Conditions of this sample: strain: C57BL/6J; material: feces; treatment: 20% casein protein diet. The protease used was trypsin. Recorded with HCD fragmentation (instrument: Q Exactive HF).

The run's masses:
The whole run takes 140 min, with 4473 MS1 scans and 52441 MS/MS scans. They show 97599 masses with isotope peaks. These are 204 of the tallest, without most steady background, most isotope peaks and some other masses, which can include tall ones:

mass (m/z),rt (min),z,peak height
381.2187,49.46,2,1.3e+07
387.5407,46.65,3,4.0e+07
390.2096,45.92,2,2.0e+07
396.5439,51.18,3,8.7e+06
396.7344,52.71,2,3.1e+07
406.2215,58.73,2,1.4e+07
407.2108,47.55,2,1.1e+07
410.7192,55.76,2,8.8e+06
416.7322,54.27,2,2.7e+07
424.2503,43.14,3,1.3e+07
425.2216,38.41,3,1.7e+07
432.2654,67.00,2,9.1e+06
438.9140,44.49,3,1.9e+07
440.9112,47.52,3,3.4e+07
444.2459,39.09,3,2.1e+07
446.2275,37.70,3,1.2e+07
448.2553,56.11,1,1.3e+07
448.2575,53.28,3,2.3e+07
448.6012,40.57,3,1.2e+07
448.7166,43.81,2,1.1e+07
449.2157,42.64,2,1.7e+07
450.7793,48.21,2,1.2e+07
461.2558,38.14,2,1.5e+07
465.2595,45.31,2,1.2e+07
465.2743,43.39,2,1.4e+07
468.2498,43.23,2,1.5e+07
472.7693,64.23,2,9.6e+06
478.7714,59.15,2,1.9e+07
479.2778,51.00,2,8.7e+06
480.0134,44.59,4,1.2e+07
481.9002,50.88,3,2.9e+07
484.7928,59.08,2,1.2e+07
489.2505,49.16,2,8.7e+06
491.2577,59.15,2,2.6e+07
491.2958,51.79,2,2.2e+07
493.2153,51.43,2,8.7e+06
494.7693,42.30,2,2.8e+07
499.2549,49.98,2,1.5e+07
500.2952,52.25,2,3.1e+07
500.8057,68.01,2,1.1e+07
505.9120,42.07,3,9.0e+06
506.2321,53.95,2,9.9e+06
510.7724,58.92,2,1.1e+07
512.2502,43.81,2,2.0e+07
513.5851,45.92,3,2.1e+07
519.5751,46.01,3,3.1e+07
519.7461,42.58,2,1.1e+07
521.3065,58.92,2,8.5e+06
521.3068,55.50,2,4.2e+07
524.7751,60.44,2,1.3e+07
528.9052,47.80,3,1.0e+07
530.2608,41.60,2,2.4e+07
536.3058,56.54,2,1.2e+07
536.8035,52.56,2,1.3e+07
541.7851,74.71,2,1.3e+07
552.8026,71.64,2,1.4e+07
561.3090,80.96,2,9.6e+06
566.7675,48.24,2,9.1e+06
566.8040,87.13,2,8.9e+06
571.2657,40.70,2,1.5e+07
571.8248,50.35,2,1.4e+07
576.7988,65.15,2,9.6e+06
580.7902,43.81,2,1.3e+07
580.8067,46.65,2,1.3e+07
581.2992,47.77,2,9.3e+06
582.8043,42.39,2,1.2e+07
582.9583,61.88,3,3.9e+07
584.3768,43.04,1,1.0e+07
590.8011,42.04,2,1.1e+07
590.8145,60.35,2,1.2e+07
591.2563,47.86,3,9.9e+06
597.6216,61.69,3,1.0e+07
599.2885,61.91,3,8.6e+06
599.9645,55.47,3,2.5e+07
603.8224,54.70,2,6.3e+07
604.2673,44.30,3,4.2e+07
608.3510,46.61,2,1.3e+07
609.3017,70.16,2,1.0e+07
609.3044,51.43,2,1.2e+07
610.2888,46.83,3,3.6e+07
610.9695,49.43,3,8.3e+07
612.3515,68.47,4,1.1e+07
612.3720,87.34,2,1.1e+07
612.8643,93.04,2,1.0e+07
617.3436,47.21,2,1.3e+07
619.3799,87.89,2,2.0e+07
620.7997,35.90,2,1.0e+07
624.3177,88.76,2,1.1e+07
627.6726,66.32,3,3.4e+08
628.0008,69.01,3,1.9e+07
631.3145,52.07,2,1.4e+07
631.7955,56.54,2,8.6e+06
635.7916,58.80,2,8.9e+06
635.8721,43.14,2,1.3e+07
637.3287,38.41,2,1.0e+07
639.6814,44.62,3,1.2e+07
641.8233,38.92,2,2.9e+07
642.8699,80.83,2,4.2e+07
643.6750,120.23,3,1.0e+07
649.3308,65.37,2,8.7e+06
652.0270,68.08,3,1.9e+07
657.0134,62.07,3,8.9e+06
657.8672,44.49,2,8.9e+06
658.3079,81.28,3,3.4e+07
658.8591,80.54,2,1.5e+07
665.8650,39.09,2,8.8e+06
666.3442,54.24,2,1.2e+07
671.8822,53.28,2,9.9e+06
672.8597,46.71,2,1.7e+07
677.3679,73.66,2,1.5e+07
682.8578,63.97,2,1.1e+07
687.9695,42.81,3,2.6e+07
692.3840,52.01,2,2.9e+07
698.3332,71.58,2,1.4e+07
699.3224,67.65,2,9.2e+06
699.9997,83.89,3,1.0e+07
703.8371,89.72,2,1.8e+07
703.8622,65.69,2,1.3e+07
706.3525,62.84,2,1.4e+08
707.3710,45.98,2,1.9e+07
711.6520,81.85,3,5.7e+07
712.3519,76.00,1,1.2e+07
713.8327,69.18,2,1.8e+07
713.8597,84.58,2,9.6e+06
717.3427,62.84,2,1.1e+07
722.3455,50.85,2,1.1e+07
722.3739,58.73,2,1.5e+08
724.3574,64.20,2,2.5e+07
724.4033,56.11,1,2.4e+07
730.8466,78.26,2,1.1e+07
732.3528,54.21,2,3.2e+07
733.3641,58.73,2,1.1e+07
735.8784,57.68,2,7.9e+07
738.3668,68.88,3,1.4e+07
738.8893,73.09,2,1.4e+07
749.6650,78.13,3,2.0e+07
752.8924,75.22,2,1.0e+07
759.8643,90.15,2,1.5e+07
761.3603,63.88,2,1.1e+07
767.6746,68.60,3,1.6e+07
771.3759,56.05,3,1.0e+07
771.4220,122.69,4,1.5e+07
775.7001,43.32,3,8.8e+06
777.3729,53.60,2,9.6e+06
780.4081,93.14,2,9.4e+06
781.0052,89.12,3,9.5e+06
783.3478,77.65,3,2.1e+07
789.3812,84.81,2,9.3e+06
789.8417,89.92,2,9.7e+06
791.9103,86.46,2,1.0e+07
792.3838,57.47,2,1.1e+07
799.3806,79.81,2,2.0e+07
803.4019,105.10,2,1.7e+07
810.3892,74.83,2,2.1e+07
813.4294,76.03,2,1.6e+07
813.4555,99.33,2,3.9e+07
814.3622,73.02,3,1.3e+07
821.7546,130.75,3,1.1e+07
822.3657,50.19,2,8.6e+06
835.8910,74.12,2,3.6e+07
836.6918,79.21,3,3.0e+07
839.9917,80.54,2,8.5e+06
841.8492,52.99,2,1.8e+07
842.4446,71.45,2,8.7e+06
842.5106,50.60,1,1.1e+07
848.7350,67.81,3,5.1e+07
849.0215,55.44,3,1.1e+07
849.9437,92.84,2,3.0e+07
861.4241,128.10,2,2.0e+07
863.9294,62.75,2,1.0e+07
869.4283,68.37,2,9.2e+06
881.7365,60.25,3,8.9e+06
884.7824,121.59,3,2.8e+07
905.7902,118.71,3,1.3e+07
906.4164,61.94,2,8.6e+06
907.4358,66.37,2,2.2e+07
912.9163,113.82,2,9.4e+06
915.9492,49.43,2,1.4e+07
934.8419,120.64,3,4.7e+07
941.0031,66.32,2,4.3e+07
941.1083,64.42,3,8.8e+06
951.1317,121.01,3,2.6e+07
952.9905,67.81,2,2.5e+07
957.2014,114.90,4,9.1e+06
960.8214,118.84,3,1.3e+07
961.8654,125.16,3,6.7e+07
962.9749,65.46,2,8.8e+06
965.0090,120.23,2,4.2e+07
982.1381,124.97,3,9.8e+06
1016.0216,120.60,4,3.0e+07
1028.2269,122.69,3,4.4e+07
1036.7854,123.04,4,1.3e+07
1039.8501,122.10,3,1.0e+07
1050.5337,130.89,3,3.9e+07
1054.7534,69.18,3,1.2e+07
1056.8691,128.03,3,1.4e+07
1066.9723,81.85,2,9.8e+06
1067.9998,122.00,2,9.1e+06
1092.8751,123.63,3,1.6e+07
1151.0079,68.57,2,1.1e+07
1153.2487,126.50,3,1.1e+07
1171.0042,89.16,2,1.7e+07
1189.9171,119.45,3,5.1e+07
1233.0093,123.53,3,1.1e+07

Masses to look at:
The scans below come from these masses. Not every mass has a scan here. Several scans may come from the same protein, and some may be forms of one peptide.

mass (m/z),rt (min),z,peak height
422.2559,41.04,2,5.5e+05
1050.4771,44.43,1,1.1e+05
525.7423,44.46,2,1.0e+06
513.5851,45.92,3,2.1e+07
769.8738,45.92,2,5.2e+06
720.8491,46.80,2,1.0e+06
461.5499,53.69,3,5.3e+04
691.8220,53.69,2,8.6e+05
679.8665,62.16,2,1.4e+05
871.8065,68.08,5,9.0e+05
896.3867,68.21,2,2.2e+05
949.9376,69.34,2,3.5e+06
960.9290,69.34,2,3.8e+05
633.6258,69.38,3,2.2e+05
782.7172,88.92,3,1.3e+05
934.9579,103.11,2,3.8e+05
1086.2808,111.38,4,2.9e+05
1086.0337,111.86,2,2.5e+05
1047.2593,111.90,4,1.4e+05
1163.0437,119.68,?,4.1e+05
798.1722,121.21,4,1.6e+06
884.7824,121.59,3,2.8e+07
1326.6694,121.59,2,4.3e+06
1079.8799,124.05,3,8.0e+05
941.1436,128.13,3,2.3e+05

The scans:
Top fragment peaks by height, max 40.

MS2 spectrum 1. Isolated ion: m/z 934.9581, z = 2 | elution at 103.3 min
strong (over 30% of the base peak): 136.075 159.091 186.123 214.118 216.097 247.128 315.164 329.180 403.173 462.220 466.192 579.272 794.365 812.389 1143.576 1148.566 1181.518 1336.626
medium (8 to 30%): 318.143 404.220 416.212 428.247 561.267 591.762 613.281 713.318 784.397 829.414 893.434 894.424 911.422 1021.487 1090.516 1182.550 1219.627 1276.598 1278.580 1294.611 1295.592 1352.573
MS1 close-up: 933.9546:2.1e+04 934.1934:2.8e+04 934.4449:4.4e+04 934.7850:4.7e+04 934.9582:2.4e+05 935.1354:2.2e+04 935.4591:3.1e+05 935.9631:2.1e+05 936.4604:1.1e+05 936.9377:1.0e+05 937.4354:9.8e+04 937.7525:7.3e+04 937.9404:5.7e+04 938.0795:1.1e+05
Fragment matches: 247.128 -> y(2); 462.220 -> y(4); 466.192 -> b(4); 579.272 -> b(5); 794.365 -> b(7); 893.434 -> b(8); 1021.487 -> b(9); 1181.518 -> b(10); 1294.611 -> b(11); 561.267 -> b(5)-H2O; 1276.598 -> b(11)-H2O; 315.164 -> internal SQV; 329.180 -> internal SQL; 416.212 -> internal SSQL; 428.247 -> internal LSQV; 136.075 -> imm. Y
First choice: YSSQLSQVQC(+57.02)LITNVE 0.99
Protein: Keratin, type I cuticular Ha3-I (Krt33a, Q8K0Y2, Mus musculus) (or a close relative), a common contaminant

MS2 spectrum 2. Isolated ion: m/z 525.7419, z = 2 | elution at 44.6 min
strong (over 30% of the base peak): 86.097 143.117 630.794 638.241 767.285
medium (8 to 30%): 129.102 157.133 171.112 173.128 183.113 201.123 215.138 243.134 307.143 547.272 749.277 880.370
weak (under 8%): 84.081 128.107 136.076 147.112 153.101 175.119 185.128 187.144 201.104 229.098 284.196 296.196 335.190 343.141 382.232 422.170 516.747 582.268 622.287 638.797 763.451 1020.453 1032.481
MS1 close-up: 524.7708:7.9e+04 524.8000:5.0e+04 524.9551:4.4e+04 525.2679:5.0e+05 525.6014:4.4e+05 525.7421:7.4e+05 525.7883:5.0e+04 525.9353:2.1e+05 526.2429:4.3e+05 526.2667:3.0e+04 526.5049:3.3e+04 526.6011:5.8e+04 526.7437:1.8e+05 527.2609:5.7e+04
Fragment matches: 147.112 -> y(1); 307.143 -> y(2); 422.170 -> y(3); 638.241 -> y(5); 767.285 -> y(6); 880.370 -> y(7); 171.112 -> b(2); 284.196 -> b(3); 129.102 -> y(1)-H2O; 749.277 -> y(6)-H2O; 153.101 -> b(2)-H2O; 143.117 -> a(2); 215.138 -> internal LE-CO; 243.134 -> internal LE; 84.081 -> imm. K-NH3; 86.097 -> imm. L/I
First choice: GLLESEDC(+57.02)K 0.99
Protein: Keratin, type I cuticular Ha3-I (Krt33a, Q8K0Y2, Mus musculus) (or a close relative), a common contaminant

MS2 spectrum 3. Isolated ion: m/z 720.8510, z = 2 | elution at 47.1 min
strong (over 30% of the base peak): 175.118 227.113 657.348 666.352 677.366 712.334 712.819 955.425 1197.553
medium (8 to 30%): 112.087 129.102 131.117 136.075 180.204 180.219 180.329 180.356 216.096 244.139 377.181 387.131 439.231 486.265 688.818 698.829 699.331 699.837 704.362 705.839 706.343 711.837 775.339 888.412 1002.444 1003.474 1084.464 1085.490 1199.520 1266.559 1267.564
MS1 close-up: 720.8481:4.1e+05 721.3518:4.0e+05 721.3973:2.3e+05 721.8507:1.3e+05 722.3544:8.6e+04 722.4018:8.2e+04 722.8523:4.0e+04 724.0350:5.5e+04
Fragment matches: 175.118 -> y(1); 439.231 -> y(3); 666.352 -> y(5); 955.425 -> y(7); 1084.464 -> y(8); 1197.553 -> y(9); 244.139 -> b(2); 486.265 -> b(4); 775.339 -> b(6); 888.412 -> b(7); 1266.559 -> b(10); 227.113 -> b(2)-NH3; 1085.490 -> b(9)-H2O; 711.837 -> precursor-H2O(2+); 712.334 -> precursor-NH3(2+); 216.096 -> internal NT; 112.087 -> imm. R-NH3; 136.075 -> imm. Y; 1267.564 -> b(10)+i
First choice: SRLEC(+57.02)EINTYR 0.99
Protein: Keratin, type I cuticular Ha3-I (Krt33a, Q8K0Y2, Mus musculus) (or a close relative), a common contaminant

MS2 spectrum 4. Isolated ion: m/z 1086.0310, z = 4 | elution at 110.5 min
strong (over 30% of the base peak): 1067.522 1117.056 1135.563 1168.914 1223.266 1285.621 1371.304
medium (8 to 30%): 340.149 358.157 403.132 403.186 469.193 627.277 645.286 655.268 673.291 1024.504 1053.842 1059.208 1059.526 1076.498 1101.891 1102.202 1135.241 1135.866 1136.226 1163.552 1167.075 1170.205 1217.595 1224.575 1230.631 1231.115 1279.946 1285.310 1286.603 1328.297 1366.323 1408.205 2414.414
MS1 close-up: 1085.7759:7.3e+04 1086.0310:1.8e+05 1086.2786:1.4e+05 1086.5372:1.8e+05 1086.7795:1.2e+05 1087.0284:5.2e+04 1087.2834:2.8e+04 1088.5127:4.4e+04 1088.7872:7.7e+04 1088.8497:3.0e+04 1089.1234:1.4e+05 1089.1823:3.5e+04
Fragment matches: 1067.522 -> y(18)(2+); 1117.056 -> y(19)(2+); 1230.631 -> y(21)(2+); 1408.205 -> y(24)(2+); 1135.241 -> y(29)(3+); 1168.914 -> y(30)(3+); 1223.266 -> y(31)(3+); 1285.310 -> y(32)(3+); 1328.297 -> y(33)(3+); 1371.304 -> y(34)(3+); 358.157 -> b(3); 673.291 -> b(5); 340.149 -> b(3)-H2O; 469.193 -> b(4)-H2O; 655.268 -> b(5)-H2O; 645.286 -> a(5)
First choice: EVEEWYTTQTEELNKQVVSSSEQLQSC(+57.02)QAEIIELRR selected as M+1 0.55; alternatively something else 0.45
Protein: Keratin, type I cuticular Ha3-I (Krt33a, Q8K0Y2, Mus musculus) (or a close relative), a common contaminant, if the peptide is right

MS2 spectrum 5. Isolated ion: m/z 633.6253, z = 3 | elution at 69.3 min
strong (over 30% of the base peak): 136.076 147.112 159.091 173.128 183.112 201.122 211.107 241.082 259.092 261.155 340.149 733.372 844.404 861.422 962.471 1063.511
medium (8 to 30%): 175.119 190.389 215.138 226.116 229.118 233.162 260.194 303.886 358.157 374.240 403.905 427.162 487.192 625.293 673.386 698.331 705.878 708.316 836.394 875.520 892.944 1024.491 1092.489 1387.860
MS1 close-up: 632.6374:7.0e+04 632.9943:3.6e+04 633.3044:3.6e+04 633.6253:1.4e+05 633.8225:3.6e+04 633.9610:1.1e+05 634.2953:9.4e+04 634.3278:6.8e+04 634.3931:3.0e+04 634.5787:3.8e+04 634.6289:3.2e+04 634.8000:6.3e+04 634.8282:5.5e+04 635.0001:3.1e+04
Fragment matches: 147.112 -> y(1); 261.155 -> y(2); 374.240 -> y(3); 733.372 -> y(6); 861.422 -> y(7); 962.471 -> y(8); 1063.511 -> y(9); 229.118 -> b(2); 358.157 -> b(3); 844.404 -> y(7)-NH3; 698.331 -> y(11)-NH3(2+); 211.107 -> b(2)-H2O; 340.149 -> b(3)-H2O; 201.122 -> a(2); 241.082 -> internal EE-H2O; 259.092 -> internal EE; 136.076 -> imm. Y; 159.091 -> imm. W
First choice: EVEEWYTTQTEELNK 0.99
Protein: Keratin, type I cuticular Ha3-I (Krt33a, Q8K0Y2, Mus musculus) (or a close relative), a common contaminant

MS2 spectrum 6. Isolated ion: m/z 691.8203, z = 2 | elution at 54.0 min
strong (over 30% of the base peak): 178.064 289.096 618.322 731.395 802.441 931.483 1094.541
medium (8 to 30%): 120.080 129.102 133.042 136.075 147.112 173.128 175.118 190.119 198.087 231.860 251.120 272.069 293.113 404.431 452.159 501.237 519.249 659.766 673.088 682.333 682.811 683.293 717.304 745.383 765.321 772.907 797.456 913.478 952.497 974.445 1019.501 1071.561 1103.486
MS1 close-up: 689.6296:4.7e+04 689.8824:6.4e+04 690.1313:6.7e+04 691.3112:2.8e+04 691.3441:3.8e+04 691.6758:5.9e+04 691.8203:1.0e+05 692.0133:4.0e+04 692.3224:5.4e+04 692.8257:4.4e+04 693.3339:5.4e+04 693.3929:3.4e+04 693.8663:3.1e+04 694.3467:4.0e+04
Fragment matches: 175.118 -> y(1); 519.249 -> y(4); 618.322 -> y(5); 731.395 -> y(6); 802.441 -> y(7); 931.483 -> y(8); 1094.541 -> y(9); 289.096 -> b(2); 452.159 -> b(3); 765.321 -> b(6); 501.237 -> y(4)-H2O; 913.478 -> y(8)-H2O; 272.069 -> b(2)-NH3; 133.042 -> a(1); 682.811 -> precursor-H2O(2+); 293.113 -> internal YE; 136.075 -> imm. Y
First choice: C(+57.02)QYEALVETNR 0.99
Protein: Keratin, type I cuticular Ha3-I (Krt33a, Q8K0Y2, Mus musculus) (or a close relative), a common contaminant

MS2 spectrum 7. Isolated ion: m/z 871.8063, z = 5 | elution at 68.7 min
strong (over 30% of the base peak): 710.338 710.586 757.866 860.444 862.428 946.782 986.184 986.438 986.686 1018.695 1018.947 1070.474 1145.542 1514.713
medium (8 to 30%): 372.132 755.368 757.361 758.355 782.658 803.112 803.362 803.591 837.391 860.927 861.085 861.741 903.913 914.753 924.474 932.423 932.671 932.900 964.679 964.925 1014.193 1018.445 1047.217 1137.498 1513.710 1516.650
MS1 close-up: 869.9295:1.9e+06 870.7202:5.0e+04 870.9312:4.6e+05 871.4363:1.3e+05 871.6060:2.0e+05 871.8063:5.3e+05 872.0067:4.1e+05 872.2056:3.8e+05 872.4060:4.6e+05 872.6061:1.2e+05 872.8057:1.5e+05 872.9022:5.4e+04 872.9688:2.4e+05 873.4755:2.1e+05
Fragment matches: 755.368 -> y(13)(2+); 860.444 -> y(15)(2+); 924.474 -> y(16)(2+); 837.391 -> y(22)(3+); 861.085 -> y(23)(3+); 946.782 -> y(25)(3+); 1070.474 -> y(28)(3+); 1145.542 -> b(10); 1516.650 -> b(13); 964.925 -> b(17)-NH3(2+); 372.132 -> internal PC(+57.02)N
First choice: GLLESEDC(+57.02)KLPC(+57.02)NPC(+57.02)ATTNAC(+57.02)DKPIGPC(+57.02)VPNPC(+57.02)VTRPR selected as M+1 0.55; alternatively something else 0.45
Protein: Keratin, type I cuticular Ha3-I (Krt33a, Q8K0Y2, Mus musculus) (or a close relative), a common contaminant, if the peptide is right

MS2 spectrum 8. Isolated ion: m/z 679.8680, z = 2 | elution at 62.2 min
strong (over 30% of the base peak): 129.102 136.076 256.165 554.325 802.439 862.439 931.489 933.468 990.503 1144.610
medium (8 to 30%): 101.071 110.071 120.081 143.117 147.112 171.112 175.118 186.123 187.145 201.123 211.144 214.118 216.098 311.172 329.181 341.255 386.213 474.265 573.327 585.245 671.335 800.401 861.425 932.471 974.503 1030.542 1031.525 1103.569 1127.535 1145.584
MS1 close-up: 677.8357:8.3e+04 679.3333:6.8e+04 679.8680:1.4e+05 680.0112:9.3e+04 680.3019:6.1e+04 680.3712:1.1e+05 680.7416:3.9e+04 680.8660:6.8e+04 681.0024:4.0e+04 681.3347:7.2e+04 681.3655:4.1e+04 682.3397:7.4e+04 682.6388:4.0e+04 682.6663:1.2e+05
Fragment matches: 175.118 -> y(1); 474.265 -> y(4); 802.439 -> y(7); 931.489 -> y(8); 1030.542 -> y(9); 329.181 -> b(3); 311.172 -> b(3)-H2O; 187.145 -> a(2); 101.071 -> imm. Q
First choice: ITNVESQLGEIR 0.99
Protein: Keratin, type I cuticular Ha3-I (Krt33a, Q8K0Y2, Mus musculus) (or a close relative), a common contaminant

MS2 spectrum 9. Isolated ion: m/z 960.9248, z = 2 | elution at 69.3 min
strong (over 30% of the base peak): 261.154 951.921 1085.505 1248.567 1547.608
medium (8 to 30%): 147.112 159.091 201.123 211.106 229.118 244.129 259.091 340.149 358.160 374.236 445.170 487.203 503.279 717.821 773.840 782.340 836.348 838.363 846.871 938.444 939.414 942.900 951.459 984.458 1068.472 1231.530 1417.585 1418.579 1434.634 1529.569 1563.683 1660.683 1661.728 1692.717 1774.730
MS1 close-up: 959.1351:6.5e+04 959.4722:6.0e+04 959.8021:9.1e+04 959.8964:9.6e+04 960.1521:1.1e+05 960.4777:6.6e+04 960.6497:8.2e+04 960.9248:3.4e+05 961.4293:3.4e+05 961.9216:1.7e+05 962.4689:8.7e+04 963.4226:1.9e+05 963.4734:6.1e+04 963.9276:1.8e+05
Compared with scan 5, this peptide measures about 21.98 Da heavier. Recurring here: that scan's b(2), b(3), y(1), y(2) and y(3). Shifted by that mass: scan 5's y(8) to 984.458, y(9) to 1085.505.
Fragment matches: 147.112 -> y(1); 261.154 -> y(2); 374.236 -> y(3); 503.279 -> y(4); 984.458 -> y(8); 1085.505 -> y(9); 1248.567 -> y(10); 1434.634 -> y(11); 717.821 -> y(11)(2+); 1563.683 -> y(12); 782.340 -> y(12)(2+); 1692.717 -> y(13); 846.871 -> y(13)(2+); 229.118 -> b(2); 358.160 -> b(3); 487.203 -> b(4); 836.348 -> b(6); 1418.579 -> b(11); 1547.608 -> b(12); 1660.683 -> b(13); 1774.730 -> b(14); 244.129 -> y(2)-NH3; 1068.472 -> y(9)-NH3; 1231.530 -> y(10)-NH3; 773.840 -> y(12)-NH3(2+); 838.363 -> y(13)-NH3(2+); 211.106 -> b(2)-H2O; 340.149 -> b(3)-H2O; 201.123 -> a(2); 951.921 -> precursor-H2O(2+); 259.091 -> internal EE; 445.170 -> internal EEW; 159.091 -> imm. W
First choice: EVEEWYTTQTEELNK + a sodium ion in place of a proton (+21.982 Da) (site open) 0.90
Protein: Keratin, type I cuticular Ha3-I (Krt33a, Q8K0Y2, Mus musculus) (or a close relative), a common contaminant

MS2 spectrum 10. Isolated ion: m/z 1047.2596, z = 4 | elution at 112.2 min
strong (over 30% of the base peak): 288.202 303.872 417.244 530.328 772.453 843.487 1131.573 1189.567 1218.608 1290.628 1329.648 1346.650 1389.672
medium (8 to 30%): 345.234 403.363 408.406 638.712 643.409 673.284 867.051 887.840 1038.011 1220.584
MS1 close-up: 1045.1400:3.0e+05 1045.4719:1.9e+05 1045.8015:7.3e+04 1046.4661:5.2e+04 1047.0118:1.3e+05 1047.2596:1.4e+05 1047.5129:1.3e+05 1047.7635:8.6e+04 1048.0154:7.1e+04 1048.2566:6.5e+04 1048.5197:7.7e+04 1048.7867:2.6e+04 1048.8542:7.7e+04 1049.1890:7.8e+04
Fragment matches: 288.202 -> y(2); 417.244 -> y(3); 530.328 -> y(4); 643.409 -> y(5); 772.453 -> y(6); 843.487 -> y(7); 1131.573 -> y(9); 1218.608 -> y(10); 1346.650 -> y(11); 673.284 -> b(5); 1329.648 -> y(11)-NH3
First choice: EVEEWYTTQTEELNKQVVSSSEQLQSC(+57.02)QAEIIELR selected as M+2 0.85; alternatively something else 0.15
Protein: Keratin, type I cuticular Ha3-I (Krt33a, Q8K0Y2, Mus musculus) (or a close relative), a common contaminant

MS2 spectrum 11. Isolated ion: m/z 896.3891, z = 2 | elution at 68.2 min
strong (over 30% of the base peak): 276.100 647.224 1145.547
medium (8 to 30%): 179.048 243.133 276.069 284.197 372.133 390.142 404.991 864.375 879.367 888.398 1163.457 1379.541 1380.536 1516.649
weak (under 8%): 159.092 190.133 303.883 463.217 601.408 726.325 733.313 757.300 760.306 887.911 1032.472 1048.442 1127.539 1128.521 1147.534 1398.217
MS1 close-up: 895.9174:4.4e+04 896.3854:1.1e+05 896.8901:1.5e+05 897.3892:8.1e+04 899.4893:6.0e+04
Against scan 2, this peptide measures about 741.29 Da heavier. Recurring here: that scan's b(3). Shifted by that mass: that scan's y(1) to 888.398 (y(7) here), y(2) to 1048.442 (y(8) here), y(3) to 1163.457 (y(9) here), y(5) to 1379.541 (y(11) here).
Fragment matches: 179.048 -> y(1); 276.100 -> y(2); 390.142 -> y(3); 647.224 -> y(5); 760.306 -> y(6); 888.398 -> y(7); 1048.442 -> y(8); 1163.457 -> y(9); 1379.541 -> y(11); 284.197 -> b(3); 1032.472 -> b(9); 1145.547 -> b(10); 1516.649 -> b(13); 372.133 -> y(3)-H2O; 726.325 -> b(7)-H2O; 1127.539 -> b(10)-H2O; 1128.521 -> b(10)-NH3; 243.133 -> internal LE; 1380.536 -> y(11)+i
First choice: GLLESEDC(+57.02)KLPC(+57.02)NPC(+57.02) 0.99
Protein: Keratin, type I cuticular Ha3-I (Krt33a, Q8K0Y2, Mus musculus) (or a close relative), a common contaminant

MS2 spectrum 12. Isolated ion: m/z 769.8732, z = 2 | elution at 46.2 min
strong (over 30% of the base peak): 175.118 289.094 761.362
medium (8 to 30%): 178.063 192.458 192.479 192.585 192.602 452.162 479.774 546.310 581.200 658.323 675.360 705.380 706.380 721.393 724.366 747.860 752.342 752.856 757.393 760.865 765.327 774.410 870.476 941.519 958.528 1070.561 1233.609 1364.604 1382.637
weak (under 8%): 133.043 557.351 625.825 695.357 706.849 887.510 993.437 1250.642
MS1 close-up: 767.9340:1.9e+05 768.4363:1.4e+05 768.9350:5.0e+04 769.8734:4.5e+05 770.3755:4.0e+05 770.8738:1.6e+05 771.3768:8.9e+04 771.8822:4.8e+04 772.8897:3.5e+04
Relative to scan 6, the neutral mass is about 156.11 Da heavier. Recurring here: scan 6's b(2), b(3), b(6) and y(1). Shifted by that mass: that scan's y(4) to 675.360 (y(5) here), y(5) to 774.410 (y(6) here), y(6) to 887.510 (y(7) here), y(7) to 958.528 (y(8) here), y(9) to 1250.642 (y(10) here).
Fragment matches: 175.118 -> y(1); 546.310 -> y(4); 675.360 -> y(5); 774.410 -> y(6); 887.510 -> y(7); 958.528 -> y(8); 479.774 -> y(8)(2+); 1250.642 -> y(10); 625.825 -> y(10)(2+); 289.094 -> b(2); 452.162 -> b(3); 581.200 -> b(4); 765.327 -> b(6); 993.437 -> b(8); 1364.604 -> b(11); 658.323 -> y(5)-NH3; 757.393 -> y(6)-NH3; 870.476 -> y(7)-NH3; 941.519 -> y(8)-NH3; 1070.561 -> y(9)-NH3; 1233.609 -> y(10)-NH3; 133.043 -> a(1); 760.865 -> precursor-H2O(2+); 761.362 -> precursor-NH3(2+)
First choice: C(+57.02)QYEALVETNRR 0.99
Protein: Keratin, type I cuticular Ha3-I (Krt33a, Q8K0Y2, Mus musculus) (or a close relative), a common contaminant

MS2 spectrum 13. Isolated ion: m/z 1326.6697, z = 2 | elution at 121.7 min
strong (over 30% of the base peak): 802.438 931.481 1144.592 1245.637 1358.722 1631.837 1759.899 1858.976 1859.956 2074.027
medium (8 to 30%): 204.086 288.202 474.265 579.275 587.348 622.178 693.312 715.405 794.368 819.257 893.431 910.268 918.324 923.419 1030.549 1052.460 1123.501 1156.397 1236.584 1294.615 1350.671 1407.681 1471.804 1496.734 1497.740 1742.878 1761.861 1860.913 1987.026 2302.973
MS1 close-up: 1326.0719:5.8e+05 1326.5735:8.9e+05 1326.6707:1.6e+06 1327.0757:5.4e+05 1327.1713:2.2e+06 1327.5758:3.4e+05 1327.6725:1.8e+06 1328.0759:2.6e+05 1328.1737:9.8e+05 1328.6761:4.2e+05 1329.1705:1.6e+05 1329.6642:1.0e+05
Against scan 1, the neutral mass is about 783.42 Da heavier. Recurring here: scan 1's b(5), b(7), b(8) and b(11). Moved by the same mass: that scan's y(2) to 1030.549 (y(9) here), y(4) to 1245.637 (y(11) here).
Fragment matches: 288.202 -> y(2); 474.265 -> y(4); 587.348 -> y(5); 715.405 -> y(6); 802.438 -> y(7); 931.481 -> y(8); 1030.549 -> y(9); 1144.592 -> y(10); 1245.637 -> y(11); 1358.722 -> y(12); 1471.804 -> y(13); 1631.837 -> y(14); 1759.899 -> y(15); 1858.976 -> y(16); 1987.026 -> y(17); 579.275 -> b(5); 794.368 -> b(7); 893.431 -> b(8); 1294.615 -> b(11); 1407.681 -> b(12); 1742.878 -> y(15)-NH3
First choice: YSSQLSQVQC(+57.02)LITNVESQLGEIR 0.99
Protein: Keratin, type I cuticular Ha3-I (Krt33a, Q8K0Y2, Mus musculus) (or a close relative), a common contaminant

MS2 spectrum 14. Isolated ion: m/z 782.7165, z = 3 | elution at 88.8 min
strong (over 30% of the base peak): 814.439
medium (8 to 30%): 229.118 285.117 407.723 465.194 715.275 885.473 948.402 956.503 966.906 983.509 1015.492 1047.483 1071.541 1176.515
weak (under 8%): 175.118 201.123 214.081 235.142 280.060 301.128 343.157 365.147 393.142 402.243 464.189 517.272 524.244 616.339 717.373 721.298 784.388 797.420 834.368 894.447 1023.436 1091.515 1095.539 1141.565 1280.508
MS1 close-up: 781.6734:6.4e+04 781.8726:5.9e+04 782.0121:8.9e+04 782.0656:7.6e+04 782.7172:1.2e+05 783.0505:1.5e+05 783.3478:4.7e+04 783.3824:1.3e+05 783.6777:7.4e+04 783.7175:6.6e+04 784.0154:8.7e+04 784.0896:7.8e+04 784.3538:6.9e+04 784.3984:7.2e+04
Fragment matches: 175.118 -> y(1); 402.243 -> y(3); 517.272 -> y(4); 616.339 -> y(5); 814.439 -> y(7); 407.723 -> y(7)(2+); 885.473 -> y(8); 956.503 -> y(9); 1071.541 -> y(10); 280.060 -> b(2); 393.142 -> b(3); 721.298 -> b(6); 834.368 -> b(7); 948.402 -> b(8); 1047.483 -> b(9); 524.244 -> b(9)(2+); 1176.515 -> b(10); 797.420 -> y(7)-NH3; 365.147 -> a(3); 201.123 -> internal TV; 229.118 -> internal VE; 343.157 -> internal NVE
First choice: C(+47.98)QLGDRLNVEVDAAPTVDLNR 0.85; alternatively something else 0.15
Protein: Keratin, type I cuticular Ha3-I (Krt33a, Q8K0Y2, Mus musculus) (or a close relative), a common contaminant

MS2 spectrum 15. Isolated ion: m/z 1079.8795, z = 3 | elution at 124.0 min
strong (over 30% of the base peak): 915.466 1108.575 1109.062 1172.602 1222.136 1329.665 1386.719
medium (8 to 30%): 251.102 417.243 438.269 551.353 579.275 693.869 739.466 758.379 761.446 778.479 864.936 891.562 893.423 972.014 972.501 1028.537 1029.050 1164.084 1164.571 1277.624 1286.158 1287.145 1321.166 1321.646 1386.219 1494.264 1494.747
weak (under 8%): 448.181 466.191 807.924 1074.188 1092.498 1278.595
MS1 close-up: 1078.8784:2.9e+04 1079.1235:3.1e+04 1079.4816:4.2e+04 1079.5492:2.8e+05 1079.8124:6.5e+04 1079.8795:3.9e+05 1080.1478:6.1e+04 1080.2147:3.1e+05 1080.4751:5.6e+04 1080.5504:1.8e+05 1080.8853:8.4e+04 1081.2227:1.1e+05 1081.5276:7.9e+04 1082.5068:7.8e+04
Fragment matches: 417.243 -> y(3); 1386.719 -> y(12); 693.869 -> y(12)(2+); 758.379 -> y(13)(2+); 807.924 -> y(14)(2+); 864.936 -> y(15)(2+); 915.466 -> y(16)(2+); 972.014 -> y(17)(2+); 1028.537 -> y(18)(2+); 1108.575 -> y(19)(2+); 1172.602 -> y(20)(2+); 1222.136 -> y(21)(2+); 1286.158 -> y(22)(2+); 1329.665 -> y(23)(2+); 1386.219 -> y(24)(2+); 251.102 -> b(2); 466.191 -> b(4); 579.275 -> b(5); 893.423 -> b(8); 1164.084 -> y(20)-NH3(2+); 1321.166 -> y(23)-NH3(2+); 448.181 -> b(4)-H2O
First choice: YSSQLSQVQC(+57.02)LITNVESQLGEIRADLER selected as M+1 0.99
Protein: Keratin, type I cuticular Ha3-I (Krt33a, Q8K0Y2, Mus musculus) (or a close relative), a common contaminant

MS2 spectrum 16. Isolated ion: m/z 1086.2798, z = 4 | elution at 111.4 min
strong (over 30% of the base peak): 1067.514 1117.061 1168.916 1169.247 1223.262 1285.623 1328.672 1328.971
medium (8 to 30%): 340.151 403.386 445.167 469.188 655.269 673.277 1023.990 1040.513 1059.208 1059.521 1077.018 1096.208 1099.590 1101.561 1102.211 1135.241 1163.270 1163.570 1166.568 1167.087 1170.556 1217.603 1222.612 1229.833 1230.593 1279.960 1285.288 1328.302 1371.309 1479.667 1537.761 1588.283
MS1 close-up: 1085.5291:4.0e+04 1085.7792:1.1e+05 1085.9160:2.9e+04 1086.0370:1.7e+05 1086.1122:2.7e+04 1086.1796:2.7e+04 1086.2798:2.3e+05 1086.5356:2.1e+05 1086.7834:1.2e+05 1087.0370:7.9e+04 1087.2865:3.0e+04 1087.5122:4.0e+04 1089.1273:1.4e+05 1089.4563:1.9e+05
Fragment matches: 1023.990 -> y(17)(2+); 1067.514 -> y(18)(2+); 1117.061 -> y(19)(2+); 1537.761 -> y(26)(2+); 1588.283 -> y(27)(2+); 1059.208 -> y(27)(3+); 1169.247 -> y(30)(3+); 1285.623 -> y(32)(3+); 673.277 -> b(5); 340.151 -> b(3)-H2O; 469.188 -> b(4)-H2O; 655.269 -> b(5)-H2O; 445.167 -> internal EEW
First choice: EVEEWYTTQTEELN(+0.98)KQVVSSSEQLQSC(+57.02)QAEIIELRR selected as M+1 0.45; alternatively EVEEWYTTQTEELNKQ(+0.98)VVSSSEQLQSC(+57.02)QAEIIELRR selected as M+1 0.10; alternatively something else 0.45
Protein: Keratin, type I cuticular Ha3-I (Krt33a, Q8K0Y2, Mus musculus) (or a close relative), a common contaminant, if the peptide is right

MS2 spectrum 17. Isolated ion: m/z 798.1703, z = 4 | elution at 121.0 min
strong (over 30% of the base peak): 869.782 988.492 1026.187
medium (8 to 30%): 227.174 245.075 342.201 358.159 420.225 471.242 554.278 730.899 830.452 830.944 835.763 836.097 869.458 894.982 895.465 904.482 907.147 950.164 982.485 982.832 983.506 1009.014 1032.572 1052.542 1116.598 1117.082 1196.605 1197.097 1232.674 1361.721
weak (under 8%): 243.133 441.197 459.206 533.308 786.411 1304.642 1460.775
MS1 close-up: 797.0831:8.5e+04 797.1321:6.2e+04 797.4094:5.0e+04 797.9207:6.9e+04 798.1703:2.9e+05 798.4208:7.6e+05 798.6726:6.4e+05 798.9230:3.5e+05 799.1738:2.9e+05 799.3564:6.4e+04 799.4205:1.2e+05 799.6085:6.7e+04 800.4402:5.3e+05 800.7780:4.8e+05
Fragment matches: 420.225 -> y(3); 533.308 -> y(4); 904.482 -> y(7); 1032.572 -> y(8); 1232.674 -> y(10); 1361.721 -> y(11); 1460.775 -> y(12); 730.899 -> y(12)(2+); 830.452 -> y(14)(2+); 894.982 -> y(15)(2+); 1009.014 -> y(17)(2+); 1052.542 -> y(18)(2+); 1116.598 -> y(19)(2+); 1196.605 -> y(20)(2+); 835.763 -> y(21)(3+); 869.458 -> y(22)(3+); 907.147 -> y(23)(3+); 950.164 -> y(24)(3+); 988.492 -> y(25)(3+); 1026.187 -> y(26)(3+); 227.174 -> b(2); 342.201 -> b(3); 471.242 -> b(4); 786.411 -> y(13)-NH3(2+); 243.133 -> internal EL; 245.075 -> internal DE; 358.159 -> internal LDE; 459.206 -> internal DELT; 836.097 -> y(21)(3+)+i; 1197.097 -> y(20)(2+)+i
First choice: ILDELTLC(+57.02)KSDLEAQVESLKEELLC(+57.02)LK 0.50; alternatively ILDELTLC(+57.02)KSDLEAQVESLKEELIC(+57.02)LK 0.50
The I/L forms fit the peaks equally well.
Protein: Keratin, type I cuticular Ha3-I (Krt33a, Q8K0Y2, Mus musculus) (or a close relative), a common contaminant

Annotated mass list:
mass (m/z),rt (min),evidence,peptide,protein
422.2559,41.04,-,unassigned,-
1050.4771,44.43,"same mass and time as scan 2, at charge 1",GLLESEDC(+57.02)K,"Krt33a (or a close relative), a contaminant"
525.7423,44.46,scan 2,GLLESEDC(+57.02)K,"Krt33a (or a close relative), a contaminant"
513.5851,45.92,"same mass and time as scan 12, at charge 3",C(+57.02)QYEALVETNRR,"Krt33a (or a close relative), a contaminant"
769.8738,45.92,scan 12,C(+57.02)QYEALVETNRR,"Krt33a (or a close relative), a contaminant"
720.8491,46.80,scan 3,SRLEC(+57.02)EINTYR,"Krt33a (or a close relative), a contaminant"
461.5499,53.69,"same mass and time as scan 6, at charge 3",C(+57.02)QYEALVETNR,"Krt33a (or a close relative), a contaminant"
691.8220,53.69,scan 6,C(+57.02)QYEALVETNR,"Krt33a (or a close relative), a contaminant"
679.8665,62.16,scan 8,ITNVESQLGEIR,"Krt33a (or a close relative), a contaminant"
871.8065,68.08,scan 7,GLLESEDC(+57.02)KLPC(+57.02)NPC(+57.02)ATTNAC(+57.02)DKPIGPC(+57.02)VPNPC(+57.02)VTRPR selected as M+1 (uncertain),"Krt33a (or a close relative), a contaminant, if the peptide is right"
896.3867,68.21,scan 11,GLLESEDC(+57.02)KLPC(+57.02)NPC(+57.02),"Krt33a (or a close relative), a contaminant"
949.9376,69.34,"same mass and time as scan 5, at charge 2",EVEEWYTTQTEELNK,"Krt33a (or a close relative), a contaminant"
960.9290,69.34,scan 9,"EVEEWYTTQTEELNK plus a sodium ion in place of a proton (+21.982 Da), site not determined","Krt33a (or a close relative), a contaminant"
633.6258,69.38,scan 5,EVEEWYTTQTEELNK,"Krt33a (or a close relative), a contaminant"
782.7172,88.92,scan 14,C(+47.98)QLGDRLNVEVDAAPTVDLNR,"Krt33a (or a close relative), a contaminant"
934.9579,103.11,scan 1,YSSQLSQVQC(+57.02)LITNVE,"Krt33a (or a close relative), a contaminant"
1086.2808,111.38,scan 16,EVEEWYTTQTEELN(+0.98)KQVVSSSEQLQSC(+57.02)QAEIIELRR selected as M+1 (only a guess),"Krt33a (or a close relative), a contaminant, if the peptide is right"
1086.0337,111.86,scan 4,EVEEWYTTQTEELNKQVVSSSEQLQSC(+57.02)QAEIIELRR selected as M+1 (uncertain),"Krt33a (or a close relative), a contaminant, if the peptide is right"
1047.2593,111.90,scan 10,EVEEWYTTQTEELNKQVVSSSEQLQSC(+57.02)QAEIIELR selected as M+2,"Krt33a (or a close relative), a contaminant"
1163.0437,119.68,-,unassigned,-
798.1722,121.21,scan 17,ILDELTLC(+57.02)KSDLEAQVESLKEELLC(+57.02)LK (I or L uncertain),"Krt33a (or a close relative), a contaminant"
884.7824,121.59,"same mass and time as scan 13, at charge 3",YSSQLSQVQC(+57.02)LITNVESQLGEIR,"Krt33a (or a close relative), a contaminant"
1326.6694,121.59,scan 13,YSSQLSQVQC(+57.02)LITNVESQLGEIR,"Krt33a (or a close relative), a contaminant"
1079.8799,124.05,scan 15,YSSQLSQVQC(+57.02)LITNVESQLGEIRADLER selected as M+1,"Krt33a (or a close relative), a contaminant"
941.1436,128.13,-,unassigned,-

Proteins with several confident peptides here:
- Scans 1, 2, 3, 5, 6, 8, 9, 10, 11, 12, 13, 14, 15 and 17: 13 peptides of Keratin, type I cuticular Ha3-I (Krt33a, Q8K0Y2, Mus musculus), a common contaminant. These scans cover residues 165-191, 203-223, 230-276, 307-334 and 347-372 of its 404 residues. 10 of the peptides could also come from a close relative. Scans 4, 7 and 16 may belong here too.